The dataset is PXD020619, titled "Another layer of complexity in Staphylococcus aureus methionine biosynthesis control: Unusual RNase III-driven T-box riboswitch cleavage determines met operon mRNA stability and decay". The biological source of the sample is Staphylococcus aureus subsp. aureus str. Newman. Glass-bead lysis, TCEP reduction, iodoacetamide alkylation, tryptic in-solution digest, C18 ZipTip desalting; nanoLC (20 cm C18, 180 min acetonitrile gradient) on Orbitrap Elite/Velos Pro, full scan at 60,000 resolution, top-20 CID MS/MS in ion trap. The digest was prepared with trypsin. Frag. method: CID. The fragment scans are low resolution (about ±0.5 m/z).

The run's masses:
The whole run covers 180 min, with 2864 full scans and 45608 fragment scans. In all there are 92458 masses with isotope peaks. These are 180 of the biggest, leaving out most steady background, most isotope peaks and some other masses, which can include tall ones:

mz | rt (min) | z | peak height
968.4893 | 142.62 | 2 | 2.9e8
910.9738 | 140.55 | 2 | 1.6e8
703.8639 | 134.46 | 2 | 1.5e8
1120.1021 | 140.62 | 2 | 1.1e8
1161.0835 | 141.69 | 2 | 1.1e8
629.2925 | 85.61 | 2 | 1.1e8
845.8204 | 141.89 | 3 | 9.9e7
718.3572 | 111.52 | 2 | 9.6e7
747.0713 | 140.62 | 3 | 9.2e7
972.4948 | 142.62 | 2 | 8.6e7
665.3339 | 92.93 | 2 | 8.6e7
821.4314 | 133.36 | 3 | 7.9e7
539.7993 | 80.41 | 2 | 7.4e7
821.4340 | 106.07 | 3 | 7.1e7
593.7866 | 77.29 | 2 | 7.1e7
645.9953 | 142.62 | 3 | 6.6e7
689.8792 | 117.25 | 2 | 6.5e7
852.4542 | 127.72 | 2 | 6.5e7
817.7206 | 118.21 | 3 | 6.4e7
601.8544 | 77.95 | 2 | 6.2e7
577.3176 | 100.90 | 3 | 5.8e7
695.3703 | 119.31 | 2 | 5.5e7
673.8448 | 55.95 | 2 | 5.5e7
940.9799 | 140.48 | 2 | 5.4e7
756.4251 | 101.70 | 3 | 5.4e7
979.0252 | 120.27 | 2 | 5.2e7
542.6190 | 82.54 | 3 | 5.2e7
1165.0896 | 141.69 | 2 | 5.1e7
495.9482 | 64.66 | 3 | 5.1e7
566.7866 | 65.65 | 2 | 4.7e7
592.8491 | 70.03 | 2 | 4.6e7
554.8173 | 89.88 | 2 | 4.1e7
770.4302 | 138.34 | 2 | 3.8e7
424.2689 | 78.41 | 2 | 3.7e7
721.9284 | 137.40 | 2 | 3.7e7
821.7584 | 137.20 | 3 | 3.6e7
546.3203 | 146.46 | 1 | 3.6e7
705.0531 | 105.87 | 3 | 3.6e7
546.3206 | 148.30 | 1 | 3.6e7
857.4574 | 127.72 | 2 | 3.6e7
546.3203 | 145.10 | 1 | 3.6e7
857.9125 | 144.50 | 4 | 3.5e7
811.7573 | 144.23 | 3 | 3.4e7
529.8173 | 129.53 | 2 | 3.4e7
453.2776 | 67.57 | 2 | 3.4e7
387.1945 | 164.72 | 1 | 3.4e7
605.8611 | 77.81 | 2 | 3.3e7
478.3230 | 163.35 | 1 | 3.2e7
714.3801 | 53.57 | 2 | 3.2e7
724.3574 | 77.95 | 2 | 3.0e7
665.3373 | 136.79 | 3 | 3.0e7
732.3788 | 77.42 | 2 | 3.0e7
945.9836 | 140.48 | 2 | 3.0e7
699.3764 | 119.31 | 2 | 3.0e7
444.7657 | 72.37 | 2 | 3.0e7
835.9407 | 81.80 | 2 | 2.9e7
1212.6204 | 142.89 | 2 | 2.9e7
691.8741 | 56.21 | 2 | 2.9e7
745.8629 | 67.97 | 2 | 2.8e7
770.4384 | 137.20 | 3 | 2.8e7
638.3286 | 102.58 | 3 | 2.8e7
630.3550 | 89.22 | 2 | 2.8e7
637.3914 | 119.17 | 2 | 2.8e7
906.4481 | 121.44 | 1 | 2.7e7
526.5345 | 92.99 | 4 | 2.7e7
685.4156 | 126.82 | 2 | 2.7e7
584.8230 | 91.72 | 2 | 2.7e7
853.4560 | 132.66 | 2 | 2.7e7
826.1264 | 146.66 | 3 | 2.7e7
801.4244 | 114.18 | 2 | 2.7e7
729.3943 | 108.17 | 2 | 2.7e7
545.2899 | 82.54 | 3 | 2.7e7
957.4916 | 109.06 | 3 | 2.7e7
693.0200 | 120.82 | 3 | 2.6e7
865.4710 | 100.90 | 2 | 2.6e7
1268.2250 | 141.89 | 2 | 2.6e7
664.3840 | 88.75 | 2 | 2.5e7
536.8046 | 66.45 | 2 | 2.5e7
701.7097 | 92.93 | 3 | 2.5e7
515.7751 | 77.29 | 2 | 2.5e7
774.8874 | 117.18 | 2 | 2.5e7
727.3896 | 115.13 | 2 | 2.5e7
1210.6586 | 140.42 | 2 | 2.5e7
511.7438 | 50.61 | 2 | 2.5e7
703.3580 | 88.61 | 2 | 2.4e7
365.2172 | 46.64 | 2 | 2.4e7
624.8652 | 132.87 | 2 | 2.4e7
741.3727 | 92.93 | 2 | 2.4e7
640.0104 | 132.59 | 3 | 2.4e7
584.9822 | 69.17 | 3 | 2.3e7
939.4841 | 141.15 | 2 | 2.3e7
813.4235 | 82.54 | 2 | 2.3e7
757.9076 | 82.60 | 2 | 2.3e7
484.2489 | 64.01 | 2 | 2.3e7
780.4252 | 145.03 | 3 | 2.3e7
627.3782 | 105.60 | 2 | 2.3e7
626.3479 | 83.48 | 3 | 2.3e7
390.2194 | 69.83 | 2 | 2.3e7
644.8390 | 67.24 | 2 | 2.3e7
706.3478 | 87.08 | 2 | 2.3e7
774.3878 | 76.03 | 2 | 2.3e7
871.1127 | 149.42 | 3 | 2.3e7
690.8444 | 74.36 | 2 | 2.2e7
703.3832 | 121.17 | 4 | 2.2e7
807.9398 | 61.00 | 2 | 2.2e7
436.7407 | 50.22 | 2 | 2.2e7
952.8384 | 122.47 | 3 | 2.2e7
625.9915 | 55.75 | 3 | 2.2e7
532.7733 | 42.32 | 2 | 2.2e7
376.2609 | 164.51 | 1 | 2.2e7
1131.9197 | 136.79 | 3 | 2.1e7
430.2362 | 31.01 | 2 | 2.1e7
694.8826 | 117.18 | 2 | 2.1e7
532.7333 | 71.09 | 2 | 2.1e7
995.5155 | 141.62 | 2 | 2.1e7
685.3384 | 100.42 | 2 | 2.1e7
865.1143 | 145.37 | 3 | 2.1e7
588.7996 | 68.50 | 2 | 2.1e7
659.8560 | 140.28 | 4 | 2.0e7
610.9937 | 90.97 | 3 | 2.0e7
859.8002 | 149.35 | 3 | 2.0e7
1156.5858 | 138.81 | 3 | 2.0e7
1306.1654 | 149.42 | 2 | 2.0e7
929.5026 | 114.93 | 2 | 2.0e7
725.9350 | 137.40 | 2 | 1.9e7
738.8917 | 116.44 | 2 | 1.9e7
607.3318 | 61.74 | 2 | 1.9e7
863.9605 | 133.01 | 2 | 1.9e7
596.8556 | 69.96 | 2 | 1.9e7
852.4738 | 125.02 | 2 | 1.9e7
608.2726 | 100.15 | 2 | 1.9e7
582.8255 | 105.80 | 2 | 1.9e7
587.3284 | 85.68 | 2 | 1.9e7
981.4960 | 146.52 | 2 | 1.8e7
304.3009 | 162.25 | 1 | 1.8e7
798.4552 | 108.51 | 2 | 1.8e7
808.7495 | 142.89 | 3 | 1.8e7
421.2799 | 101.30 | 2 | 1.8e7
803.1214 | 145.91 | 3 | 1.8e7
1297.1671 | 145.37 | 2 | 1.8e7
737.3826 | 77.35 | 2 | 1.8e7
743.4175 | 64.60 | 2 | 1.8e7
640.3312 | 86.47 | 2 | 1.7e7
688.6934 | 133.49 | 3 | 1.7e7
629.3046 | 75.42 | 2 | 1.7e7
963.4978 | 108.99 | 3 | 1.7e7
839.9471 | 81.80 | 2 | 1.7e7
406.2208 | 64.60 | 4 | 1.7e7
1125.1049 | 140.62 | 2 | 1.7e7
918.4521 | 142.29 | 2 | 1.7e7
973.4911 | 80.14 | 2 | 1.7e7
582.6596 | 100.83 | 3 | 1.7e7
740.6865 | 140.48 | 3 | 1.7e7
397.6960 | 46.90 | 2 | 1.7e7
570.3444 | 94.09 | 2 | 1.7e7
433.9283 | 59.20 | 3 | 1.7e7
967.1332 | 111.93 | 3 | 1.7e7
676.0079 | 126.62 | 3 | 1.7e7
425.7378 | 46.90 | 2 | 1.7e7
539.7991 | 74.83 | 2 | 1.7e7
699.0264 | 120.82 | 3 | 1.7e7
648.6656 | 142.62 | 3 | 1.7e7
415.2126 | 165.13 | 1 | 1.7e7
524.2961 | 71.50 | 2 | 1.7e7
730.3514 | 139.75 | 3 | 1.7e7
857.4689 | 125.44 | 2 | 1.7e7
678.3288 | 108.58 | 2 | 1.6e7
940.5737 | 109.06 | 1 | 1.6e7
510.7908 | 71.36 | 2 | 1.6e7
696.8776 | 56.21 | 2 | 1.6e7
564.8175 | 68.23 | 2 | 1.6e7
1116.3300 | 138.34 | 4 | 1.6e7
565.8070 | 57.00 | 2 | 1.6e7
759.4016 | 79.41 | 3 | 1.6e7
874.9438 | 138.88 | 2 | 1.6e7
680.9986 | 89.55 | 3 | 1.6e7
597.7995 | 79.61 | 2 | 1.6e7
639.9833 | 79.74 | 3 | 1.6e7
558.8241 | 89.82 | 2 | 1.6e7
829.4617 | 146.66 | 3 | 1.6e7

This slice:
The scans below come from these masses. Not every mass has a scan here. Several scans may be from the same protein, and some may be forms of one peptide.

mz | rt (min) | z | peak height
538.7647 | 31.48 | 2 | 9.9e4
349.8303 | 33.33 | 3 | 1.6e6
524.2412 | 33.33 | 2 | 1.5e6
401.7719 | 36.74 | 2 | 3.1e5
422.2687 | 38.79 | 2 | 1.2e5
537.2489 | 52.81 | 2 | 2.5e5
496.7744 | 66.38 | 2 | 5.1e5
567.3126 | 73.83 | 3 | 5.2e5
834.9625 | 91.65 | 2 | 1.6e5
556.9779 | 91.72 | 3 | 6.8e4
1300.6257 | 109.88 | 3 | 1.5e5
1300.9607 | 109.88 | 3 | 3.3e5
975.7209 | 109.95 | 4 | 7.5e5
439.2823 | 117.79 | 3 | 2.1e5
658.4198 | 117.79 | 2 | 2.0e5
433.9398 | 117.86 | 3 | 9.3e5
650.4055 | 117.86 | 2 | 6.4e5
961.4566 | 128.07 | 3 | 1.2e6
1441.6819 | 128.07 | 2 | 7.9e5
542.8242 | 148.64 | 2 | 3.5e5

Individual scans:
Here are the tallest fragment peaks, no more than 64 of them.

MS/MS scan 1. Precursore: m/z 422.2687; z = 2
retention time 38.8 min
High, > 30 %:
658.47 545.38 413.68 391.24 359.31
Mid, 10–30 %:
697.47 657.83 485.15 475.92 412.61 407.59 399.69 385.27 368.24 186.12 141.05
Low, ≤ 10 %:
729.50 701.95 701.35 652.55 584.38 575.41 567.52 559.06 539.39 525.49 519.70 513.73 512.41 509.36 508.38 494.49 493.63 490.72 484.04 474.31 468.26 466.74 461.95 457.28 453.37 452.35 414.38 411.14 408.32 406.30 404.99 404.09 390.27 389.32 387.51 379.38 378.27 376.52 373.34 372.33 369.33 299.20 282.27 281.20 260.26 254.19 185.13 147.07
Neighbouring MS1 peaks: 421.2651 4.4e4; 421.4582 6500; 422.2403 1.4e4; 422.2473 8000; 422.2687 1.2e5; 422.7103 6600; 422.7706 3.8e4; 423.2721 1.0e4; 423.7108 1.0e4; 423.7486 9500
Ions assigned:
  147.07 y1 +K
  260.26 y2 +I
  359.31 y3 +V
  474.31 y4 +D
  545.38 y5 +A
  658.47 y6 +L
  186.12 b1 +[Carbamidomethyl]-K
  299.20 b2 +L
  584.38 b5 +ADV
  697.47 b6 +I
  281.20 b2-H2O
  282.27 b2-NH3
  468.26 b4-NH3
  413.68 prec-H2O++
Proposed sequence: [Carbamidomethyl]-KLADVIK
How sure: leaning, 80%
Lower-ranked matches: K[Carbamidomethyl]LADVIK [doubtful, 10%]
Protein: Protein/nucleic acid deglycase HchA (hchA, A6QEK3) (or a close relative)

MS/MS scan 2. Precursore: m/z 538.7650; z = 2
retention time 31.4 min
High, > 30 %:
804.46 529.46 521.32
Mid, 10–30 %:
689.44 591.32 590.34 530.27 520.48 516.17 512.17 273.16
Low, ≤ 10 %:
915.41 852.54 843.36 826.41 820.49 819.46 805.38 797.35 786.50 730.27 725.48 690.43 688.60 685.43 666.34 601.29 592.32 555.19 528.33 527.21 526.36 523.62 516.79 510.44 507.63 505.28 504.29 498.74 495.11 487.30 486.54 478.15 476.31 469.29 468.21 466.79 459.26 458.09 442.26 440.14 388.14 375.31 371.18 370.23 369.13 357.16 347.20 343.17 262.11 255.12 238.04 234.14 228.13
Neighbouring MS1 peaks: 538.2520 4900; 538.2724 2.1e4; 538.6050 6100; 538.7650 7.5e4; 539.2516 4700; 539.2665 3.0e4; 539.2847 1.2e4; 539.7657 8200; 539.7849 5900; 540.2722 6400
Ions assigned:
  234.14 y2 +SK
  347.20 y3 +L
  476.31 y4 +E
  590.34 y5 +N
  689.44 y6 +V
  804.46 y7 +D
  466.79 y8++ +Q
  273.16 b2 +[Carbamidomethyl]-SQ
  388.14 b3 +D
  487.30 b4 +V
  601.29 b5 +N
  730.27 b6 +E
  843.36 b7 +L
  255.12 b2-H2O
  826.41 b7-NH3
  529.46 prec-H2O++
  690.43 y6 iso1
  805.38 y7 iso1
Proposed sequence: [Carbamidomethyl]-SQDVNELSK
How sure: leaning, 65%
Lower-ranked matches: none
Protein: Protein/nucleic acid deglycase HchA (hchA, A6QEK3), if the peptide is right

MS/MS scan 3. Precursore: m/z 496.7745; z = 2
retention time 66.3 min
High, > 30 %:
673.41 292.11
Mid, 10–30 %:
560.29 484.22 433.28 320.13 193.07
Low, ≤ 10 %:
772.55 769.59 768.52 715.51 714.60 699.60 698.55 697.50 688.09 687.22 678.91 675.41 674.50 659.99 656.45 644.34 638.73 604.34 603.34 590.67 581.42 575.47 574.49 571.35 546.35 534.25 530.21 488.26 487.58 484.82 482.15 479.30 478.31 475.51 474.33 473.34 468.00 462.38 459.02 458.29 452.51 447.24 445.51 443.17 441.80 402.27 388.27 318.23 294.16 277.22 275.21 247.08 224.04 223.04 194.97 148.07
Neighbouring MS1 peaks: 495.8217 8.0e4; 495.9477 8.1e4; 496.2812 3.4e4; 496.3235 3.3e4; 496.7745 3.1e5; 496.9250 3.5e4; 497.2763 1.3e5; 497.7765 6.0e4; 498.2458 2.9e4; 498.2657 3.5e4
Ions assigned:
  318.23 y3 +NGK
  447.24 y4 +E
  560.29 y5 +L
  673.41 y6 +L
  320.13 b2 +[Carbamidomethyl]-YV
  433.28 b3 +L
  546.35 b4 +L
  193.07 a1
  292.11 a2
  674.50 y6 iso1
Proposed sequence: [Carbamidomethyl]-YVLLENGK
How sure: leaning, 70%
Lower-ranked matches: none
Protein: Protein/nucleic acid deglycase HchA (hchA, A6QEK3), if the peptide is right

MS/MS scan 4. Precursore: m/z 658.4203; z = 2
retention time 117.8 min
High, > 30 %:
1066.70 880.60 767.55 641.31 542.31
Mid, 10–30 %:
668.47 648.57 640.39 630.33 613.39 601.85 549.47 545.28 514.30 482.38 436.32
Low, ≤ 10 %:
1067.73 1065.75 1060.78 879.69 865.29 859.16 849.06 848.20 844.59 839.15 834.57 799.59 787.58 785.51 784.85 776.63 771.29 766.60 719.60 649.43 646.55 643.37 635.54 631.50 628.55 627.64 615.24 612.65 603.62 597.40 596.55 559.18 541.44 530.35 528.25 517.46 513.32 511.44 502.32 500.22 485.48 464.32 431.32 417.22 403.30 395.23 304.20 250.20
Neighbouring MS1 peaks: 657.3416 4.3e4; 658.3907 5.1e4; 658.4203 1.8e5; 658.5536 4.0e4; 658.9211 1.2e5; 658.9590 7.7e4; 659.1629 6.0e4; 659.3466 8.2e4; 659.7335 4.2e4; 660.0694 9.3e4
Ions assigned:
  482.38 y4
  597.40 y5 +D
  668.47 y6 +A
  767.55 y7 +V
  880.60 y8 +L
  1066.70 y9 +W
  601.85 y10++ +K[Label:13C(6)15N(2)]
  250.20 b2 +LK[Label:13C(6)15N(2)]
  436.32 b3 +W
  549.47 b4 +L
  648.57 b5 +V
  719.60 b6 +A
  834.57 b7 +D
  1060.78 b9 +LL
  464.32 y4-H2O
  1067.73 y9 iso1
Proposed sequence: LK[Label:13C(6)15N(2)]WLVADLLTK[Label:13C(6)15N(2)]
How sure: confident, 99%
Lower-ranked matches: none
Protein: Protein/nucleic acid deglycase HchA (hchA, A6QEK3)

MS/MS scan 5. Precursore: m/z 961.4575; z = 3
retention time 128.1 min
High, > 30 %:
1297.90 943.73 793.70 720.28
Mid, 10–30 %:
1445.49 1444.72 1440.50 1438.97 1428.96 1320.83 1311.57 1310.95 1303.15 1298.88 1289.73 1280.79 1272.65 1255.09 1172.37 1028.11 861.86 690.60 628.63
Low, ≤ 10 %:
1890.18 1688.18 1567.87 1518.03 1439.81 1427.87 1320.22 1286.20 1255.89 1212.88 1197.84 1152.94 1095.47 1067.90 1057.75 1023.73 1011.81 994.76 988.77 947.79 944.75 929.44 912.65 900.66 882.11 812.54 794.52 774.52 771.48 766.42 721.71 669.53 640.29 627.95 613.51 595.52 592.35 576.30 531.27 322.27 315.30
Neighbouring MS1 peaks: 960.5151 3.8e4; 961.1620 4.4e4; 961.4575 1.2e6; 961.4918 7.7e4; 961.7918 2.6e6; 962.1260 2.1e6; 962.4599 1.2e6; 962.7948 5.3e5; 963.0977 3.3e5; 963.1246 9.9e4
Ions assigned:
  315.30 y3 +APK
  994.76 y9
  1255.09 y11 +PY
  627.95 y11++
  1438.97 y13 +PS
  720.28 y13++
  793.70 y14++ +F
  721.71 b7
  1297.90 b12
  1444.72 b13 +F
  771.48 b14++ +P
  988.77 b18++
  1152.94 b21++ +LSQ
  1320.22 b24++ +YTA
  690.60 y6-NH3
  1172.37 y21-H2O++
  1280.79 b12-NH3
  1427.87 b13-NH3
  1311.57 b24-H2O++
  1255.89 y11 iso1
  1298.88 b12 iso1
  1439.81 y13 iso1
Proposed sequence: [Gln->pyro-Glu]-QPTPDKAEDNAFFPSPYSLSQYTAPK
How sure: fairly confident, 90%
Lower-ranked matches: none
Protein: Protein/nucleic acid deglycase HchA (hchA, A6QEK3)

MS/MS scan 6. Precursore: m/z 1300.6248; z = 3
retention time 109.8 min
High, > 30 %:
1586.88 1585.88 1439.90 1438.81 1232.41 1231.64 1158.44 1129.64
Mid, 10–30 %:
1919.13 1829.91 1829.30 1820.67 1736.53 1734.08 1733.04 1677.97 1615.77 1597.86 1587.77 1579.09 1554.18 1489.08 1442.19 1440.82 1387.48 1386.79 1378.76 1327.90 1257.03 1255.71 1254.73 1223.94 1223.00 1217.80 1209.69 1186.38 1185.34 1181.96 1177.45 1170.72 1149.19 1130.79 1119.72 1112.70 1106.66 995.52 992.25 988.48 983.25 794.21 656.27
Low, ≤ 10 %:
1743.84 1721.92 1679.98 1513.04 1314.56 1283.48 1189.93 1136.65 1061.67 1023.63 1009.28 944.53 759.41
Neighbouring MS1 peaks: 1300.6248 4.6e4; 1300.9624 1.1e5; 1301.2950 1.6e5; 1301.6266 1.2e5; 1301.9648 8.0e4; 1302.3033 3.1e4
Ions assigned:
  1254.73 y11
  1438.81 y13 +PS
  1585.88 y14 +F
  1733.04 y15 +F
  1119.72 y30+++
  1129.64 b10
  992.25 b18++
  1158.44 b21++ +NAF
  1231.64 b22++ +F
  1112.70 b10-NH3
  1209.69 b11-NH3
  1721.92 b16-NH3
  983.25 b18-H2O++
  1149.19 b21-H2O++
  1130.79 b10 iso1
  1734.08 y15 iso1
Proposed sequence: SQDVNELSKQPTPDKAEDNAFFPSPYSLSQYTAPK
How sure: fairly confident, 90%
Lower-ranked matches: none
Protein: Protein/nucleic acid deglycase HchA (hchA, A6QEK3)

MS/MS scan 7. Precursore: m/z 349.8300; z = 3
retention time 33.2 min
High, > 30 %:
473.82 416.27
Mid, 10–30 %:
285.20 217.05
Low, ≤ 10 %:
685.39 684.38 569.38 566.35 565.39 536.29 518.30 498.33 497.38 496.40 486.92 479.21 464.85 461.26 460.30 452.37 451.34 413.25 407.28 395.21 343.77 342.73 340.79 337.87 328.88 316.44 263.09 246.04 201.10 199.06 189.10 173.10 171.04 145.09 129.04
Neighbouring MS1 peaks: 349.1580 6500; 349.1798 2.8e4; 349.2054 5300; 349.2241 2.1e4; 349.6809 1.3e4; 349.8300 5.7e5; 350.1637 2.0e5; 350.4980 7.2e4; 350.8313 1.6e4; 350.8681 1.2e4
Ions assigned:
  413.25 y3 +EHK
  569.38 y5 +GV
  285.20 y5++
  684.38 y6 +D
  342.73 y6++
  416.27 y7++ +F
  473.82 y8++ +D
  217.05 b2 +TD
  479.21 b4 +FD
  536.29 b5 +G
  451.34 b8++ +VEH
  395.21 y3-H2O
  407.28 y7-H2O++
  199.06 b2-H2O
  189.10 a2
  685.39 y6 iso1
Proposed sequence: TDFDGVEHK
How sure: confident, 99%
Lower-ranked matches: none
Protein: Protein/nucleic acid deglycase HchA (hchA, A6QEK3)

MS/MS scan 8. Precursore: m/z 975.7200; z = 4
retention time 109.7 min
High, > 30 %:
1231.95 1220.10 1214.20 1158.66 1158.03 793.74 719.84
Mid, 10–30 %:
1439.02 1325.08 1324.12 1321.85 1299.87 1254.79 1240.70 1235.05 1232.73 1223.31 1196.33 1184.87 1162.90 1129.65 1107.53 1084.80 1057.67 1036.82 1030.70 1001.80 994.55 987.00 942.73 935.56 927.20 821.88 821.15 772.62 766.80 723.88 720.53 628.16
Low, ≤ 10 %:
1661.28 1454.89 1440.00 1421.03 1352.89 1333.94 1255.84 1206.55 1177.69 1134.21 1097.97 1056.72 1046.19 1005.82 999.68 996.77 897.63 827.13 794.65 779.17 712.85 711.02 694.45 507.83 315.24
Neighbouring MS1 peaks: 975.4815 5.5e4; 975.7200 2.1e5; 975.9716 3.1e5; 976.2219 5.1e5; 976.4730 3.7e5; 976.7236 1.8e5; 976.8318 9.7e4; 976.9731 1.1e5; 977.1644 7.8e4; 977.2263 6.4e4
The same neutral mass as scan 6, in a different charge state and at about the same time. The peaks in common include scan 6's b10, b22++, y11 and y13.
Ions assigned:
  315.24 y3 +APK
  994.55 y9
  1254.79 y11 +PY
  628.16 y11++
  1439.02 y13 +PS
  719.84 y13++
  793.74 y14++ +F
  1001.80 b9
  1129.65 b10 +Q
  1084.80 b20++
  1231.95 b22++ +FF
  821.88 b22+++
  1324.12 b24++ +PS
  1196.33 b32+++
  1299.87 a12
  1255.84 y11 iso1
  1440.00 y13 iso1
Proposed sequence: SQDVNELSKQPTPDKAEDNAFFPSPYSLSQYTAPK
How sure: fairly confident, 90%
Lower-ranked matches: none
Protein: Protein/nucleic acid deglycase HchA (hchA, A6QEK3)

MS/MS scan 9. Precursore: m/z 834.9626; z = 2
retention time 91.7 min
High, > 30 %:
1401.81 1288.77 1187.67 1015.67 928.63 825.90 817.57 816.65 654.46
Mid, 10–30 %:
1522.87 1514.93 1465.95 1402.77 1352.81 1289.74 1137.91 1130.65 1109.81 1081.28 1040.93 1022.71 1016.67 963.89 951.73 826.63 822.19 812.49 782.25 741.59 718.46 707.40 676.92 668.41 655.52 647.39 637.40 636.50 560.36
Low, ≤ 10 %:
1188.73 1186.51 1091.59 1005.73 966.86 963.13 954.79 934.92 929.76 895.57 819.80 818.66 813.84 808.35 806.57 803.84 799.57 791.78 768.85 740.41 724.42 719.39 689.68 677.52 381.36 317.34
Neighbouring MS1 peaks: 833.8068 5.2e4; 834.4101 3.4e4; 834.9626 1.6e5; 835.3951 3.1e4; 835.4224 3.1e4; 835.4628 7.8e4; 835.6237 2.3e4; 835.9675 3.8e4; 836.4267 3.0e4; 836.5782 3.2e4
Ions assigned:
  317.34 y3 +LGK
  560.36 y5 +NE
  647.39 y6 +S
  718.46 y7 +A
  928.63 y9 +PL
  1015.67 y10 +S
  1130.65 y11 +D
  1187.67 y12 +G
  1288.77 y13 +T
  1401.81 y14 +L
  1514.93 y15 +L
  381.36 b3 +[Delta:H(2)C(2)]-KLL
  654.46 b6 +TGD
  741.59 b7 +S
  951.73 b9 +PL
  1022.71 b10 +A
  1109.81 b11 +S
  1352.81 b13 +NE
  676.92 b13++
  1465.95 b14 +L
  1522.87 b15 +G
  636.50 b6-H2O
  637.40 b6-NH3
  724.42 b7-NH3
  1005.73 b10-NH3
  825.90 prec-H2O++
  655.52 b6 iso1
  719.39 y7 iso1
  929.76 y9 iso1
  1016.67 y10 iso1
  1188.73 y12 iso1
  1289.74 y13 iso1
  1402.77 y14 iso1
Proposed sequence: [Delta:H(2)C(2)]-KLLTGDSPLASNELGK
How sure: fairly confident, 85%
Lower-ranked matches: none
Protein: Protein/nucleic acid deglycase HchA (hchA, A6QEK3)

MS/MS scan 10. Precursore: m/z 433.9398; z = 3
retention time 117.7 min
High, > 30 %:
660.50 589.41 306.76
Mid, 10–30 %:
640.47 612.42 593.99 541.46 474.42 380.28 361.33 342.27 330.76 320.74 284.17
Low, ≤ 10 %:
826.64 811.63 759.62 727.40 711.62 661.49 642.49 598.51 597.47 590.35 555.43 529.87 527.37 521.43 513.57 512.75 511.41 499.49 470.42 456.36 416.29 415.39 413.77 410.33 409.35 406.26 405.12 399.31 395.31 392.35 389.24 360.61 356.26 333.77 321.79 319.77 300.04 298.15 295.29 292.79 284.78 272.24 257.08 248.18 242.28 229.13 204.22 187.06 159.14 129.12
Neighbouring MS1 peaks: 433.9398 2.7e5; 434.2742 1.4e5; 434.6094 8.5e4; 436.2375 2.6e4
Ions assigned:
  248.18 y2 +TK
  361.33 y3 +L
  474.42 y4 +L
  589.41 y5 +D
  295.29 y5++
  660.50 y6 +A
  330.76 y6++
  759.62 y7 +V
  380.28 y7++
  529.87 y9++ +WL
  593.99 y10++ +K
  242.28 b2 +LK
  541.46 b4 +WL
  640.47 b5 +V
  320.74 b5++
  711.62 b6 +A
  356.26 b6++
  826.64 b7 +D
  413.77 b7++
  470.42 b8++ +L
  456.36 y4-H2O
  642.49 y6-H2O
  159.14 imm W
  590.35 y5 iso1
  661.49 y6 iso1
Proposed sequence: LKWLVADLLTK
How sure: confident, 99%
Lower-ranked matches: none
Protein: Protein/nucleic acid deglycase HchA (hchA, A6QEK3)

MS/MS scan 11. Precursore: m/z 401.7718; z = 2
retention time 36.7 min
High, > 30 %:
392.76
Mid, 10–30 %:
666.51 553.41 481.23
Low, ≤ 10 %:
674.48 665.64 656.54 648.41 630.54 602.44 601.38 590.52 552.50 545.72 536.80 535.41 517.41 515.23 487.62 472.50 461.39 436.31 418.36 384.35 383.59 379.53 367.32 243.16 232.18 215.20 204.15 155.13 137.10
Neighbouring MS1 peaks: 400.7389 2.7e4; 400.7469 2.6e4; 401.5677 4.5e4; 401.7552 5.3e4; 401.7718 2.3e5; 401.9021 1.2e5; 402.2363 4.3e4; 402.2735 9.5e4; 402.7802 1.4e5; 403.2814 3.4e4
Ions assigned:
  155.13 y1 +K[Label:13C(6)15N(2)]
  367.32 y3 +VI
  553.41 y5 +AD
  666.51 y6 +L
  436.31 b4
  137.10 y1-H2O
  418.36 b4-H2O
  630.54 b6-H2O
  392.76 prec-H2O++
Proposed sequence: K[Label:13C(6)15N(2)]LADVIK[Label:13C(6)15N(2)]
How sure: confident, 99%
Lower-ranked matches: none
Protein: Protein/nucleic acid deglycase HchA (hchA, A6QEK3) (or a close relative)

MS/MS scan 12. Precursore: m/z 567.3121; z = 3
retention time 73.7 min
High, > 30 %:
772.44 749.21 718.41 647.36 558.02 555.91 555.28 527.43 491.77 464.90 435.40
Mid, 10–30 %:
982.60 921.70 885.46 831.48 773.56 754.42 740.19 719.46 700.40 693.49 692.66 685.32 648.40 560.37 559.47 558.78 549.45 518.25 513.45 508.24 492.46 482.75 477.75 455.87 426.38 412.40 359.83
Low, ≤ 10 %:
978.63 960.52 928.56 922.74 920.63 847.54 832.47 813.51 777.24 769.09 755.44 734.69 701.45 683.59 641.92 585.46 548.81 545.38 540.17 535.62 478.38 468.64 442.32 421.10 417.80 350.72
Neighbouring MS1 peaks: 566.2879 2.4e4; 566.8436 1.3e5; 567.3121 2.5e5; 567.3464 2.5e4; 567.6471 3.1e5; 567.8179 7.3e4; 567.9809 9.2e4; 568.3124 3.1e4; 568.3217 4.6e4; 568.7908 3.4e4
Against scan 9, this peptide measures about 31.00 Da heavier. Shared peaks include that scan's y5, y6, y7 and y9. Moved by the same mass: that scan's b3 to 412.40, b6 to 685.32, b7 to 772.44, b9 to 982.60.
Ions assigned:
  560.37 y5
  647.36 y6 +S
  718.41 y7 +A
  359.83 y7++
  831.48 y8 +L
  928.56 y9 +P
  464.90 y9++
  508.24 y10++ +S
  412.40 b3 +[Carbamidomethyl]-KLL
  513.45 b4 +T
  685.32 b6 +GD
  772.44 b7 +S
  435.40 b8++ +P
  982.60 b9 +L
  491.77 b9++
  527.43 b10++ +A
  749.21 b14++
  700.40 y7-H2O
  813.51 y8-H2O
  585.46 y12-H2O++
  754.42 b7-H2O
  426.38 b8-H2O++
  692.66 b13++ or y14-H2O++
  648.40 y6 iso1
  719.46 y7 iso1
  773.56 b7 iso1
  832.47 y8 iso1
Proposed sequence: [Carbamidomethyl]-KLLTGDSPLASNELGK
How sure: tentative, 60%
Lower-ranked matches: K[Carbamidomethyl]LLTGDSPLASNELGK [doubtful, 5%]
Protein: Protein/nucleic acid deglycase HchA (hchA, A6QEK3), if the peptide is right

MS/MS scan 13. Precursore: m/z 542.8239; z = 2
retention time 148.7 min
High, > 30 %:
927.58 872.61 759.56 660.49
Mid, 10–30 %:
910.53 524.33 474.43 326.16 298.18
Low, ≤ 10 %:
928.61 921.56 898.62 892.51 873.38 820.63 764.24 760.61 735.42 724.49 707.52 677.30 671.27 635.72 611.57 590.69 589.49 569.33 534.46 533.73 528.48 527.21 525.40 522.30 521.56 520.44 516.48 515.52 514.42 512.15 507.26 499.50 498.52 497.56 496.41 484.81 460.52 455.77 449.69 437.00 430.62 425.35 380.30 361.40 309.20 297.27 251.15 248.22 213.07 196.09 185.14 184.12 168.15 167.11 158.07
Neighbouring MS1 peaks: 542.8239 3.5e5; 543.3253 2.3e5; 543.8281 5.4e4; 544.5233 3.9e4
Compared with scan 10, the neutral mass is about 215.16 Da lighter. Recurring here: scan 10's y2, y3, y4, y5, y6 and y7. Shifted by that mass: scan 10's b4 to 326.16 (b2 here), b5 to 425.35 (b3 here).
Ions assigned:
  248.22 y2 +TK
  361.40 y3 +L
  474.43 y4 +L
  589.49 y5 +D
  660.49 y6 +A
  759.56 y7 +V
  872.61 y8 +L
  437.00 y8++
  213.07 b1 +[Delta:H(2)C(2)]-W
  326.16 b2 +L
  425.35 b3 +V
  309.20 b2-NH3
  185.14 a1
  298.18 a2
  910.53 a8
  590.69 y5 iso1
  760.61 y7 iso1
Proposed sequence: [Delta:H(2)C(2)]-WLVADLLTK
How sure: leaning, 70%
Lower-ranked matches: none
Protein: Protein/nucleic acid deglycase HchA (hchA, A6QEK3), if the peptide is right

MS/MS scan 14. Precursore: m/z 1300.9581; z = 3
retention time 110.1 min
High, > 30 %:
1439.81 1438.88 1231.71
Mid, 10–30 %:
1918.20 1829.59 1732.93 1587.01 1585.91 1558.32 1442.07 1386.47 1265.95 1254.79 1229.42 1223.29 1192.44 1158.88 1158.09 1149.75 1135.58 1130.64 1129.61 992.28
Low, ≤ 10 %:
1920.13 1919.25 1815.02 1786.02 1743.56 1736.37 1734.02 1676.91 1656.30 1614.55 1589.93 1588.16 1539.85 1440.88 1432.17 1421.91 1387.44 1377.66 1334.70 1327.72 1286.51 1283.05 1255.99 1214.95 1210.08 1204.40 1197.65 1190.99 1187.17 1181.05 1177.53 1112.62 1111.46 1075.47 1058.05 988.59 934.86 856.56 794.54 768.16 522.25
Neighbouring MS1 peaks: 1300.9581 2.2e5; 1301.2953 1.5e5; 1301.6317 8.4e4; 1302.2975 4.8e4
Ions assigned:
  794.54 y7
  1254.79 y11
  1438.88 y13 +PS
  1585.91 y14 +F
  1732.93 y15 +F
  1558.32 y28++
  1736.37 y31++ +NEL
  1229.42 y33+++ +DV
  1129.61 b10
  1327.72 b12 +PT
  1539.85 b14 +PD
  992.28 b18++
  1231.71 b22++
  1743.56 b31++
  1829.59 b33++ +TA
  1377.66 y25-H2O++
  856.56 b8-NH3
  1149.75 b21-H2O++
  1223.29 b22-H2O++
  1130.64 b10 iso1
  1439.81 y13 iso1
  1587.01 y14 iso1
  1734.02 y15 iso1
Proposed sequence: SQDVNELSKQPTPDKAEDN[Deamidated]AFFPSPYSLSQYTAPK
How sure: doubtful, 30%
Lower-ranked matches: SQDVNELSKQPTPDKAEDNAFFPSPYSLSQYTAPK via the M+1 peak [doubtful, 30%]
Protein: Protein/nucleic acid deglycase HchA (hchA, A6QEK3), if the peptide is right

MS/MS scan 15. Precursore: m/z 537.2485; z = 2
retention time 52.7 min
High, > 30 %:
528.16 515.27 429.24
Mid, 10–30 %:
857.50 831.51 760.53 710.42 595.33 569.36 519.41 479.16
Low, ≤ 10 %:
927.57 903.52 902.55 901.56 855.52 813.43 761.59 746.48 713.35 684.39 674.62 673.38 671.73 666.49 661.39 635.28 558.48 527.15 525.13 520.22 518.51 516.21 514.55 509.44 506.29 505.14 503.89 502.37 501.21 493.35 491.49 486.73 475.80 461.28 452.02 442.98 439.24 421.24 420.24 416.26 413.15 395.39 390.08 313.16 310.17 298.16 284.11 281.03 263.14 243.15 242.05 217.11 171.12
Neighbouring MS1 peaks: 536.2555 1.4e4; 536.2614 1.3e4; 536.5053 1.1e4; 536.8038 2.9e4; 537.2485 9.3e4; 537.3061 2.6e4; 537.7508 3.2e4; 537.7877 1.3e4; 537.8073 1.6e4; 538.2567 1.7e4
Ions assigned: none made
Proposed sequence: unknown

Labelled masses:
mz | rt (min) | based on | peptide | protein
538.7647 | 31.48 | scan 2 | [Carbamidomethyl]-SQDVNELSK (uncertain) | hchA, if the peptide is right
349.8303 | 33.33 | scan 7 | TDFDGVEHK | hchA
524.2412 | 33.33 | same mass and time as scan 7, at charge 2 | TDFDGVEHK | hchA
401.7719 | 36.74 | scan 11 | K[Label:13C(6)15N(2)]LADVIK[Label:13C(6)15N(2)] | hchA (or a close relative)
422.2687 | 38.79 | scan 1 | [Carbamidomethyl]-KLADVIK (site uncertain) | hchA (or a close relative)
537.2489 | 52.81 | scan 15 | no label | -
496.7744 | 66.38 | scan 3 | [Carbamidomethyl]-YVLLENGK (uncertain) | hchA, if the peptide is right
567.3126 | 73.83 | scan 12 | [Carbamidomethyl]-KLLTGDSPLASNELGK (uncertain) | hchA, if the peptide is right
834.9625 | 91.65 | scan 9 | [Delta:H(2)C(2)]-KLLTGDSPLASNELGK | hchA
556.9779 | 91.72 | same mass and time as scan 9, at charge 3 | [Delta:H(2)C(2)]-KLLTGDSPLASNELGK | hchA
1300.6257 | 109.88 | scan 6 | SQDVNELSKQPTPDKAEDNAFFPSPYSLSQYTAPK | hchA
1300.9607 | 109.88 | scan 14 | SQDVNELSKQPTPDKAEDN[Deamidated]AFFPSPYSLSQYTAPK (only a guess) | hchA, if the peptide is right
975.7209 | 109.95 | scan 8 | SQDVNELSKQPTPDKAEDNAFFPSPYSLSQYTAPK | hchA
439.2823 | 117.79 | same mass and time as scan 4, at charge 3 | LK[Label:13C(6)15N(2)]WLVADLLTK[Label:13C(6)15N(2)] | hchA
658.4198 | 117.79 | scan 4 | LK[Label:13C(6)15N(2)]WLVADLLTK[Label:13C(6)15N(2)] | hchA
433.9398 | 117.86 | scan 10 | LKWLVADLLTK | hchA
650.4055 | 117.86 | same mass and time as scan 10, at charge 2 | LKWLVADLLTK | hchA
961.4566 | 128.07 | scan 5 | [Gln->pyro-Glu]-QPTPDKAEDNAFFPSPYSLSQYTAPK | hchA
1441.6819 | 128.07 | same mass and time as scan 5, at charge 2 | [Gln->pyro-Glu]-QPTPDKAEDNAFFPSPYSLSQYTAPK | hchA
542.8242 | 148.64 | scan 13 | [Delta:H(2)C(2)]-WLVADLLTK (uncertain) | hchA, if the peptide is right

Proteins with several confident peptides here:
- Scans 1, 4, 5, 6, 7, 8, 9, 10 and 11: 6 peptides of Protein/nucleic acid deglycase HchA (hchA, A6QEK3). These scans cover residues 2-45, 136-142, 235-245 and 264-279 of its 292 residues. 1 of the peptides could also come from a close relative. Scans 2, 3, 12, 13 and 14 may belong here too.